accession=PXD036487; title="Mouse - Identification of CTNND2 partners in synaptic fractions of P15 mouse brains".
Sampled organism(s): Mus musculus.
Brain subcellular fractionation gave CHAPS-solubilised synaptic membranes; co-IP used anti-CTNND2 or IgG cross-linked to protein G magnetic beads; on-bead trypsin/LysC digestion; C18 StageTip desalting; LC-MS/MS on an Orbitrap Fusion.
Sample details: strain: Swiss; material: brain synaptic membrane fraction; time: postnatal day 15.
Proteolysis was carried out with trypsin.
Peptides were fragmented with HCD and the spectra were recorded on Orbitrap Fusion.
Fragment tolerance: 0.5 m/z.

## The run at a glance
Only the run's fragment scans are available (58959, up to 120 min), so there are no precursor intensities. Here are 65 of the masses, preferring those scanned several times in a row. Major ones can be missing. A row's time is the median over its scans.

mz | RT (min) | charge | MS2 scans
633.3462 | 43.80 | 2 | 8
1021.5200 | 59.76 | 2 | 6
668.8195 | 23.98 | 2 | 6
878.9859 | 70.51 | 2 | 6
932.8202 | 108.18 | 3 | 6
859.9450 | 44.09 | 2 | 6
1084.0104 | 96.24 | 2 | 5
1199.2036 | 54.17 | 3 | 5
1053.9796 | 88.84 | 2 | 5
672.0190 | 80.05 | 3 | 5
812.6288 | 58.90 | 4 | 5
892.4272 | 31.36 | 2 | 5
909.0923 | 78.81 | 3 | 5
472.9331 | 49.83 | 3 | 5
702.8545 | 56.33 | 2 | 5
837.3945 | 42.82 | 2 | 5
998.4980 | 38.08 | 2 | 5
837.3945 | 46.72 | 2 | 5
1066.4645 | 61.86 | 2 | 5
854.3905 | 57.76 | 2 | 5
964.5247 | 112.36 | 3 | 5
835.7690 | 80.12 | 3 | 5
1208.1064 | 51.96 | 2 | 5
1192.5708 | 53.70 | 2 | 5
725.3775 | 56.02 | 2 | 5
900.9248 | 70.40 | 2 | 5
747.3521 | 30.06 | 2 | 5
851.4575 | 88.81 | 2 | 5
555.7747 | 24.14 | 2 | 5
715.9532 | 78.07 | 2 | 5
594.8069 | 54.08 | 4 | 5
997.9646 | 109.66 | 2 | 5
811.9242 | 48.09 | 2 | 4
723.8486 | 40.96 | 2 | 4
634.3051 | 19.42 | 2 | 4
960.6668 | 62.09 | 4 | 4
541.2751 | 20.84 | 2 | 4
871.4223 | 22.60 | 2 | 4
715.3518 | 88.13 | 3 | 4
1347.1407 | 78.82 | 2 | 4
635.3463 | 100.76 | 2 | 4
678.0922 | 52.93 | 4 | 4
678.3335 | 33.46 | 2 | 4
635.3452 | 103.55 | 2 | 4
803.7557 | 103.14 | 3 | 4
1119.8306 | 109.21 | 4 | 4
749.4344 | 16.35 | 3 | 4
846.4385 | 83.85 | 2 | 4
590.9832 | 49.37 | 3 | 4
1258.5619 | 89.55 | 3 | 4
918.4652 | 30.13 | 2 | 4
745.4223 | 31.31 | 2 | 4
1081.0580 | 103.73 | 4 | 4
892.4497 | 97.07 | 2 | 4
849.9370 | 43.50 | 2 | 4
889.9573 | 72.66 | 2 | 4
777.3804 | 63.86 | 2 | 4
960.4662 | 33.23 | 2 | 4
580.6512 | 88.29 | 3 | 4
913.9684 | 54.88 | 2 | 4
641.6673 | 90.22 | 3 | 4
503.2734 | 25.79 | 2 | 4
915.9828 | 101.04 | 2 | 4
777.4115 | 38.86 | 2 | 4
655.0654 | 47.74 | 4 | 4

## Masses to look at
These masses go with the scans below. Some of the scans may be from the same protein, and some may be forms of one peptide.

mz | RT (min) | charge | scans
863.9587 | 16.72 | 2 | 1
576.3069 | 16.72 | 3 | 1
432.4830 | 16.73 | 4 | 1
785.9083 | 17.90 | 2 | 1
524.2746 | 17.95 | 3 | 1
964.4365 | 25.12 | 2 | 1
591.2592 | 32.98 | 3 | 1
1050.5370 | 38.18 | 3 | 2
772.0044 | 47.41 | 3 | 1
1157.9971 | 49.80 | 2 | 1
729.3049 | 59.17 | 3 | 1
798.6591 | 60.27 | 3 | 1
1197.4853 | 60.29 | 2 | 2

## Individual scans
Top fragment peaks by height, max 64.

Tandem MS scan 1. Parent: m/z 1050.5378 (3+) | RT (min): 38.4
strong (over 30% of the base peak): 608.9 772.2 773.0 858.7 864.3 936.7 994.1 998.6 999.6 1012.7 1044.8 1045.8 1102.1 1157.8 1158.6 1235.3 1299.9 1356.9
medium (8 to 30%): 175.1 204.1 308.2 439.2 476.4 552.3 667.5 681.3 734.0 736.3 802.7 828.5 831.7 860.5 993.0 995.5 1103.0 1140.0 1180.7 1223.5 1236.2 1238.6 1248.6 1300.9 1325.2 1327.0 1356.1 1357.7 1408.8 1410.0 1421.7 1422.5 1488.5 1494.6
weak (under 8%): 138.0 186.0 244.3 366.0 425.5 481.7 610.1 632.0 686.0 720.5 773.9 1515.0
Hits:
1. VAHMIEWQGWGKAPTIQPQHSHEAVRR [high]
Interpreted peaks: 175.1 [y1], 608.9 [y10^2+], 828.5 [y14^2+], 864.3 [y15^2+], 1235.3 [y21^2+], 1299.9 [y22^2+], 1356.1 [y23^2+], 1421.7 [y24^2+], 994.1 [y25^3+], 308.2 [b3], 439.2 [b4], 552.3 [b5], 681.3 [b6], 995.5 [b8], 1238.6 [b10], 1494.6 [b13], 1325.2 [b23^2+], 1488.5 [b26^2+], 1140.0 [b20-NH3^2+ or b20-H2O^2+], 1044.8 [p-H2O^3+]

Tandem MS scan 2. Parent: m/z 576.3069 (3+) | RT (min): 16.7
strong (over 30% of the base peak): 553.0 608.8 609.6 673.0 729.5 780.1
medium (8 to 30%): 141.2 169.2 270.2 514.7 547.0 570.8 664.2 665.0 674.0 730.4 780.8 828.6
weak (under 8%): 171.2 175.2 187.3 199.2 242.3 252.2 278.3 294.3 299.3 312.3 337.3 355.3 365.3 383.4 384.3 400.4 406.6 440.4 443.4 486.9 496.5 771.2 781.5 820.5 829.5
Against scan 1, this peptide measures about 1422.69 Da lighter. Recurring here: scan 1's y1, y10^2+ and y14^2+.
Hits:
1. APTIQPQHSHEAVRR [very high]
Interpreted peaks: 175.2 [y1], 496.5 [y8^2+], 608.8 [y10^2+], 673.0 [y11^2+], 729.5 [y12^2+], 486.9 [y12^3+], 780.1 [y13^2+], 828.6 [y14^2+], 553.0 [y14^3+], 169.2 [b2], 270.2 [b3], 383.4 [b4], 664.2 [y11-H2O^2+], 771.2 [y13-H2O^2+], 252.2 [b3-H2O], 365.3 [b4-H2O], 141.2 [a2], 355.3 [a4], 514.7 [y13-H2O^3+ or y13-NH3^3+], 547.0 [y14-H2O^3+ or y14-NH3^3+], 570.8 [p-H2O^3+]

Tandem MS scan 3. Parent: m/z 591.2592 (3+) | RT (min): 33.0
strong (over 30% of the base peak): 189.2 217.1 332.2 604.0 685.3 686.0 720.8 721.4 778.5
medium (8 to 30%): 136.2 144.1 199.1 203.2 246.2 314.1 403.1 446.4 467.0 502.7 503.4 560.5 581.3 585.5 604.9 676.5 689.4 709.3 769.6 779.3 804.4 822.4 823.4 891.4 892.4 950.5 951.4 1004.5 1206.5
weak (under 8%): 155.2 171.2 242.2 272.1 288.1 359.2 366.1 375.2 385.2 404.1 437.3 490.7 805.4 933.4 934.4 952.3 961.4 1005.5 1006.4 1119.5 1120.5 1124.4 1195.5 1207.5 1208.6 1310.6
Hits:
1. DTDAYSDLSDGEKEAR [very high]
Interpreted peaks: 246.2 [y2], 375.2 [y3], 503.4 [y4], 689.4 [y6], 804.4 [y7], 891.4 [y8], 446.4 [y8^2+], 1004.5 [y9], 502.7 [y9^2+], 1119.5 [y10], 560.5 [y10^2+], 1206.5 [y11], 604.0 [y11^2+], 685.3 [y12^2+], 720.8 [y13^2+], 778.5 [y14^2+], 217.1 [b2], 332.2 [b3], 437.3 [y8-H2O^2+], 676.5 [y12-H2O^2+], 769.6 [y14-H2O^2+], 199.1 [b2-H2O], 314.1 [b3-H2O], 385.2 [b4-H2O], 950.5 [b9-H2O], 189.2 [a2], 403.1 [b4 or y11^3+], 585.5 [p-H2O^3+], 136.2 [immonium Y], 805.4 [y7 isotope], 892.4 [y8 isotope], 1005.5 [y9 isotope], 1120.5 [y10 isotope], 1207.5 [y11 isotope]

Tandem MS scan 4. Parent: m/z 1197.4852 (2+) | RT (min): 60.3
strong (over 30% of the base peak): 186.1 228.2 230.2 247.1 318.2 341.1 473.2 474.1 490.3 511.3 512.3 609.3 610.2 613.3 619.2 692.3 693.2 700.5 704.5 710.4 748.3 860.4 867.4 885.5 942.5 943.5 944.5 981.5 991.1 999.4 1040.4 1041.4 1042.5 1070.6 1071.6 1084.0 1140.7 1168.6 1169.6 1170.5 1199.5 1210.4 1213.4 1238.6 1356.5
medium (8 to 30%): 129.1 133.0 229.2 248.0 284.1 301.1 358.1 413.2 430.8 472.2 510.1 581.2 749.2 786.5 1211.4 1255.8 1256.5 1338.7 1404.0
Hits:
1. KVS(ph)DVTSSGVQSFDEEEGDANN [low]
2. KVSDVTSS(ph)GVQSFDEEEGDANN [very low]
3. KVSDVT(ph)SSGVQSFDEEEGDANN [very low]
4. KVSDVTS(ph)SGVQSFDEEEGDANN [very low]
Interpreted peaks (first sequence): 133.0 [y1], 247.1 [y2], 318.2 [y3], 490.3 [y5], 619.2 [y6], 748.3 [y7], 228.2 [b2], 510.1 [b4], 609.3 [b5], 710.4 [b6], 1040.4 [b10], 1168.6 [b11], 301.1 [y3-NH3], 472.2 [y5-H2O], 511.3 [b5-H3PO4], 692.3 [b6-H2O], 786.5 [b8-H3PO4], 942.5 [b10-H3PO4], 1070.6 [b11-H3PO4], 581.2 [a5], 1041.4 [b10 isotope]

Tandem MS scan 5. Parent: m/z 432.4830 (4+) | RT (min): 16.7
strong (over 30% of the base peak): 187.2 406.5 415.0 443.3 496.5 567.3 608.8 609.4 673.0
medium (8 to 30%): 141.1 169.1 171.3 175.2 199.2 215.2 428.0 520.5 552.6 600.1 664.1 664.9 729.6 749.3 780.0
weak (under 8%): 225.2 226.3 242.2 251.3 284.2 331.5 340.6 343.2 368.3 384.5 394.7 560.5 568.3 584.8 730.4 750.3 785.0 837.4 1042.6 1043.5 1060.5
Same neutral mass as scan 2, at another charge and at about the same time. The peaks in common include scan 2's b2, y1, y8^2+, y10^2+, y11^2+, y12^2+ and y13^2+.
Hits:
1. APTIQPQHSHEAVRR [very high]
Interpreted peaks: 175.2 [y1], 251.3 [y4^2+], 384.5 [y6^2+], 496.5 [y8^2+], 560.5 [y9^2+], 608.8 [y10^2+], 406.5 [y10^3+], 673.0 [y11^2+], 729.6 [y12^2+], 780.0 [y13^2+], 520.5 [y13^3+], 169.1 [b2], 600.1 [y10-H2O^2+], 664.1 [y11-H2O^2+], 141.1 [a2], 242.2 [a3]

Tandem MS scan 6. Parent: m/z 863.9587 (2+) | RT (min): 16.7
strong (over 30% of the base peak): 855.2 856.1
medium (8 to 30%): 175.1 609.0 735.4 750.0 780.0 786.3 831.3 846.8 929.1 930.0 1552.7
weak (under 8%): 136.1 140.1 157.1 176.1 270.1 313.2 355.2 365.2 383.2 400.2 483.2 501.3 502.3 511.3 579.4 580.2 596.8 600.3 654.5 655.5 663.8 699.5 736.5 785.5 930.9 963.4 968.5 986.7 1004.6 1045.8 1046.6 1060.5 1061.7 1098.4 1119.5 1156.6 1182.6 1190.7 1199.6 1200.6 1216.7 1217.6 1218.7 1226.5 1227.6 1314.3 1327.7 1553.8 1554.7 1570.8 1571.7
Same neutral mass as scan 5, in a different charge state and at about the same time. Recurring here: that scan's y1, y10^2+ and y13^2+.
Hits:
1. APTIQPQHSHEAVRR [very high]
Interpreted peaks: 175.1 [y1], 501.3 [y4], 1216.7 [y10], 609.0 [y10^2+], 780.0 [y13^2+], 270.1 [b3], 383.2 [b4], 511.3 [b5], 1226.5 [b11], 1552.7 [b14], 157.1 [y1-H2O], 313.2 [y2-H2O], 1199.6 [y10-NH3], 1327.7 [y11-NH3], 663.8 [y11-H2O^2+], 365.2 [b4-H2O], 355.2 [a4], 855.2 [p-H2O^2+], 502.3 [y4 isotope], 1200.6 [y10-NH3 isotope], 1217.6 [y10 isotope], 1227.6 [b11 isotope], 1553.8 [b14 isotope]

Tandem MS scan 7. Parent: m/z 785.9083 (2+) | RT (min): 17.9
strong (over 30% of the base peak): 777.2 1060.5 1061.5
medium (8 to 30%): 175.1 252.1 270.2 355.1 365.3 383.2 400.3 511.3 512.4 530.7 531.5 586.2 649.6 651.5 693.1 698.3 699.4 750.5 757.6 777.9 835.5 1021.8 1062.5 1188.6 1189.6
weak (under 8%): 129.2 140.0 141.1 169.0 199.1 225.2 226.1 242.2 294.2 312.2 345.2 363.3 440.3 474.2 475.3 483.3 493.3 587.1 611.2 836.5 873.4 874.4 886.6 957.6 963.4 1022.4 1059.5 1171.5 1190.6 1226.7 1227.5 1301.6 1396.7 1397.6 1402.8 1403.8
Against scan 2, this peptide measures about 156.10 Da lighter. Recurring here: scan 2's b2, b3, b4 and y1. Moved by the same mass, divided by the ion's charge: that scan's y10^2+ to 530.7 (y9^2+ here), y12^2+ to 651.5 (y11^2+ here), y14^2+ to 750.5 (y13^2+ here).
Hits:
1. APTIQPQHSHEAVR [very high]
Interpreted peaks: 175.1 [y1], 345.2 [y3], 474.2 [y4], 611.2 [y5], 698.3 [y6], 835.5 [y7], 963.4 [y8], 1060.5 [y9], 530.7 [y9^2+], 1188.6 [y10], 1301.6 [y11], 651.5 [y11^2+], 1402.8 [y12], 750.5 [y13^2+], 169.0 [b2], 270.2 [b3], 383.2 [b4], 511.3 [b5], 873.4 [b8], 1226.7 [b11], 649.6 [b12^2+], 1396.7 [b13], 1171.5 [y10-NH3], 693.1 [y12-H2O^2+], 252.1 [b3-H2O], 365.3 [b4-H2O], 493.3 [b5-H2O], 141.1 [a2], 242.2 [a3], 355.1 [a4], 483.3 [a5], 777.2 [p-H2O^2+], 512.4 [b5 isotope], 836.5 [y7 isotope], 1061.5 [y9 isotope], 1189.6 [y10 isotope], 1397.6 [b13 isotope], 1403.8 [y12 isotope]

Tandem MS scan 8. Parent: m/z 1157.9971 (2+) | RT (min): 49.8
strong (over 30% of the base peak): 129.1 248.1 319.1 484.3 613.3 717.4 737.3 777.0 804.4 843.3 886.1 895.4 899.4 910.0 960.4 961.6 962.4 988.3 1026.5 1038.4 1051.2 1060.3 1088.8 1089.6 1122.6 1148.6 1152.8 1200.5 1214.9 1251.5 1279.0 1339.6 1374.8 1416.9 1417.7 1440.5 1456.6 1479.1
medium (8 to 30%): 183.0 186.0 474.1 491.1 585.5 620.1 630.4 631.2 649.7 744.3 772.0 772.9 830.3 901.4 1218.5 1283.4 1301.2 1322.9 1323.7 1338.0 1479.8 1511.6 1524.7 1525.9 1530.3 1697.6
Hits:
1. KVSDVTSSGVQSFDEEEGDANN(deam) [low]
2. KVSDVTSSGVQSFDEEEGDAN(deam)N [low]
Interpreted peaks (first sequence): 248.1 [y2], 319.1 [y3], 491.1 [y5], 620.1 [y6], 1511.6 [y14], 630.4 [b6], 717.4 [b7], 804.4 [b8], 960.4 [b10], 1322.9 [b13], 474.1 [y5-NH3], 613.3 [b6-NH3], 843.3 [b9-H2O], 1148.6 [p-H2O^2+], 961.6 [b10 isotope]

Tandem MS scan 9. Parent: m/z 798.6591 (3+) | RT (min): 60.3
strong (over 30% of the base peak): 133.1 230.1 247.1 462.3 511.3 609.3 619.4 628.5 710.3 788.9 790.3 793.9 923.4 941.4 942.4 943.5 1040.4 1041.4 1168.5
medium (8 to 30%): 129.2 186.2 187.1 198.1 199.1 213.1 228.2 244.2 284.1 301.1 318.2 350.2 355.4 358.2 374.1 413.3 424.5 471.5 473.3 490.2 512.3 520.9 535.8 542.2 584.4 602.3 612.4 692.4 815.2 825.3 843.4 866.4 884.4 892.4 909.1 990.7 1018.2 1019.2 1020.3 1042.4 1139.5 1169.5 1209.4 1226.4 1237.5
Hits:
1. KVSDVT(ph)SSGVQSFDEEEGDANN [low]
2. KVSDVTS(ph)SGVQSFDEEEGDANN [very low]
3. KVS(ph)DVTSSGVQSFDEEEGDANN [very low]
4. KVSDVTSS(ph)GVQSFDEEEGDANN [very low]
Interpreted peaks (first sequence): 133.1 [y1], 247.1 [y2], 318.2 [y3], 490.2 [y5], 1139.5 [y10], 1226.4 [y11], 228.2 [b2], 710.3 [b6], 884.4 [b8], 941.4 [b9], 1040.4 [b10], 520.9 [b10^2+], 1168.5 [b11], 628.5 [b12^2+], 230.1 [y2-NH3], 301.1 [y3-NH3], 1209.4 [y11-NH3], 413.3 [b4-NH3], 511.3 [b5-H2O], 612.4 [b6-H3PO4], 692.4 [b6-H2O], 350.2 [b7-H3PO4^2+], 866.4 [b8-H2O], 843.4 [b9-H3PO4], 923.4 [b9-H2O], 535.8 [b11-H3PO4^2+], 1237.5 [b12-H2O], 619.4 [y6 or b12-H2O^2+], 942.4 [b9 isotope], 1041.4 [b10 isotope], 1169.5 [b11 isotope]

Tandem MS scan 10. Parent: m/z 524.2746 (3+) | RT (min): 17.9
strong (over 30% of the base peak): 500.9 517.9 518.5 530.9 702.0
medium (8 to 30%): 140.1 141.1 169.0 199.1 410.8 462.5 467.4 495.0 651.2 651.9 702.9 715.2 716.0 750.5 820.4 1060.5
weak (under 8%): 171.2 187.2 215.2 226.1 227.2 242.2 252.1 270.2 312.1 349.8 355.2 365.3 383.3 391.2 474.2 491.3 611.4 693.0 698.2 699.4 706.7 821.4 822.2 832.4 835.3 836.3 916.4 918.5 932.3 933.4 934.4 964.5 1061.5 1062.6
The same neutral mass as scan 7, at another charge and at about the same time. The peaks in common include that scan's y4, y5, y6, y7, y9, y9^2+, y11^2+ and y13^2+.
Hits:
1. APTIQPQHSHEAVR [very high]
Interpreted peaks: 474.2 [y4], 611.4 [y5], 698.2 [y6], 349.8 [y6^2+], 835.3 [y7], 1060.5 [y9], 530.9 [y9^2+], 651.2 [y11^2+], 702.0 [y12^2+], 750.5 [y13^2+], 500.9 [y13^3+], 169.0 [b2], 270.2 [b3], 383.3 [b4], 462.5 [y12-H2O^3+], 252.1 [b3-H2O], 365.3 [b4-H2O], 141.1 [a2], 242.2 [a3], 355.2 [a4], 518.5 [p-H2O^3+], 836.3 [y7 isotope], 1061.5 [y9 isotope]

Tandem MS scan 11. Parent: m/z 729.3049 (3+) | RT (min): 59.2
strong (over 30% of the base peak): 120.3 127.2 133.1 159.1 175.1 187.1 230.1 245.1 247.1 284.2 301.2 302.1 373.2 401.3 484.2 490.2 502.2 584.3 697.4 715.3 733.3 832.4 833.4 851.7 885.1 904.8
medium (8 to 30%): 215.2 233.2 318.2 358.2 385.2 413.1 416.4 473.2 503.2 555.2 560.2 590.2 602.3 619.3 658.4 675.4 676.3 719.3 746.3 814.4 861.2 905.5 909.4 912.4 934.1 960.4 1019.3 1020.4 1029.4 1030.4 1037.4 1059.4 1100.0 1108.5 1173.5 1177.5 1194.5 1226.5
Hits:
1. VSDVTSSGVQSFDEEEGDANN [very high]
Interpreted peaks: 133.1 [y1], 247.1 [y2], 318.2 [y3], 490.2 [y5], 619.3 [y6], 1226.5 [y11], 187.1 [b2], 302.1 [b3], 401.3 [b4], 502.2 [b5], 733.3 [b8], 832.4 [b9], 960.4 [b10], 1194.5 [b12], 473.2 [y5-NH3], 602.3 [y6-NH3], 484.2 [b5-H2O], 658.4 [b7-H2O], 715.3 [b8-H2O], 814.4 [b9-H2O], 159.1 [a2]

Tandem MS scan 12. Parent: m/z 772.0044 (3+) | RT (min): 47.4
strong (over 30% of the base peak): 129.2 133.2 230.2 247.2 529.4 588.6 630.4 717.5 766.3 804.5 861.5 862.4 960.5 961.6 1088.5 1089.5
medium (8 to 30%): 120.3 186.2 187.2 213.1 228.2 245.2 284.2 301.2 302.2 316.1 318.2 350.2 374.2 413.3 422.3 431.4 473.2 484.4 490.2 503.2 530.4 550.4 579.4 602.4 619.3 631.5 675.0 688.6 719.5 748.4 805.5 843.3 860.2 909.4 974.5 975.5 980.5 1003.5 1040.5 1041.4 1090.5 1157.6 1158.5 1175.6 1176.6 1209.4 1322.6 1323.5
Compared with scan 11, this peptide measures about 128.10 Da heavier. Shared peaks include scan 11's y1, y2, y3, y5 and y6. Moved by the same mass: that scan's b4 to 529.4 (b5 here), b5 to 630.4 (b6 here), b8 to 861.5 (b9 here), b9 to 960.5 (b10 here), b10 to 1088.5 (b11 here).
Hits:
1. KVSDVTSSGVQSFDEEEGDANN [very high]
Interpreted peaks: 133.2 [y1], 247.2 [y2], 318.2 [y3], 490.2 [y5], 619.3 [y6], 748.4 [y7], 228.2 [b2], 529.4 [b5], 630.4 [b6], 717.5 [b7], 804.5 [b8], 861.5 [b9], 431.4 [b9^2+], 960.5 [b10], 1088.5 [b11], 1175.6 [b12], 588.6 [b12^2+], 719.5 [b14^2+], 230.2 [y2-NH3], 301.2 [y3-NH3], 473.2 [y5-NH3], 974.5 [y9-H2O], 413.3 [b4-NH3], 579.4 [b12-H2O^2+], 602.4 [a6 or y6-NH3], 766.3 [p-H2O^3+], 120.3 [immonium F], 530.4 [b5 isotope], 631.5 [b6 isotope], 805.5 [b8 isotope], 862.4 [b9 isotope], 961.6 [b10 isotope], 1089.5 [b11 isotope], 1176.6 [b12 isotope]

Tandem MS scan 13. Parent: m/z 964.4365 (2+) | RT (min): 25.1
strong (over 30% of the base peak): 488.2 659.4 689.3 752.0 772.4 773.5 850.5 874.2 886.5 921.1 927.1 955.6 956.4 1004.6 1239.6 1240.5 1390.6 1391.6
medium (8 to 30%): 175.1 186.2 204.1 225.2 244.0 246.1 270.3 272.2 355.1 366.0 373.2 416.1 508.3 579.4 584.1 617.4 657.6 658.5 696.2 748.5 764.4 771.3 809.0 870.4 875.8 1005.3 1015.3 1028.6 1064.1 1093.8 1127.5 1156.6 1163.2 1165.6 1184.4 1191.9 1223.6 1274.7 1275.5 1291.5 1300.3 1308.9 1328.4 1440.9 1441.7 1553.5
Relative to scan 3, this peptide measures about 156.10 Da heavier. The peaks in common include scan 3's y2, y6 and y9. Shifted by that mass: scan 3's b2 to 373.2 (b3 here), b3 to 488.2 (b4 here).
Hits:
1. RDTDAYSDLSDGEKEAR [very high]
Interpreted peaks: 175.1 [y1], 246.1 [y2], 689.3 [y6], 1004.6 [y9], 1440.9 [y13], 886.5 [y16^2+], 272.2 [b2], 373.2 [b3], 488.2 [b4], 1239.6 [b11], 1553.5 [b14], 355.1 [b3-H2O], 244.0 [a2], 955.6 [p-H2O^2+], 956.4 [p-NH3^2+], 1240.5 [b11 isotope], 1441.7 [y13 isotope]

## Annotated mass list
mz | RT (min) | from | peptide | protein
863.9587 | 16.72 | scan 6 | APTIQPQHSHEAVRR | Fam131b
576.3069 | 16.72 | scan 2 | APTIQPQHSHEAVRR | Fam131b
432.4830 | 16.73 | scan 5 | APTIQPQHSHEAVRR | Fam131b
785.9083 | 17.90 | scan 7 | APTIQPQHSHEAVR | Fam131b
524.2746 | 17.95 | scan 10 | APTIQPQHSHEAVR | Fam131b
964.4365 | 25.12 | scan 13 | RDTDAYSDLSDGEKEAR | Fam131b
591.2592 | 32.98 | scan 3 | DTDAYSDLSDGEKEAR | Fam131b
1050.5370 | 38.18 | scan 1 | VAHMIEWQGWGKAPTIQPQHSHEAVRR | Fam131b
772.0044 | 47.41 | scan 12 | KVSDVTSSGVQSFDEEEGDANN | Fam131b
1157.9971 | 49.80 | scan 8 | KVSDVTSSGVQSFDEEEGDANN(deam) (site uncertain) | Fam131b
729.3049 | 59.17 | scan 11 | VSDVTSSGVQSFDEEEGDANN | Fam131b
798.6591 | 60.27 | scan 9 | KVSDVT(ph)SSGVQSFDEEEGDANN (site uncertain) | Fam131b
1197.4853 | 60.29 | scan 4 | KVS(ph)DVTSSGVQSFDEEEGDANN (site uncertain) | Fam131b

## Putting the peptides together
- Scans 1, 2, 3, 4, 5, 6, 7, 8, 9, 10, 11, 12 and 13: 7 peptides of Protein FAM131B (Fam131b, Q3TY60). These scans cover residues 82-124 and 311-332 of its 332 residues.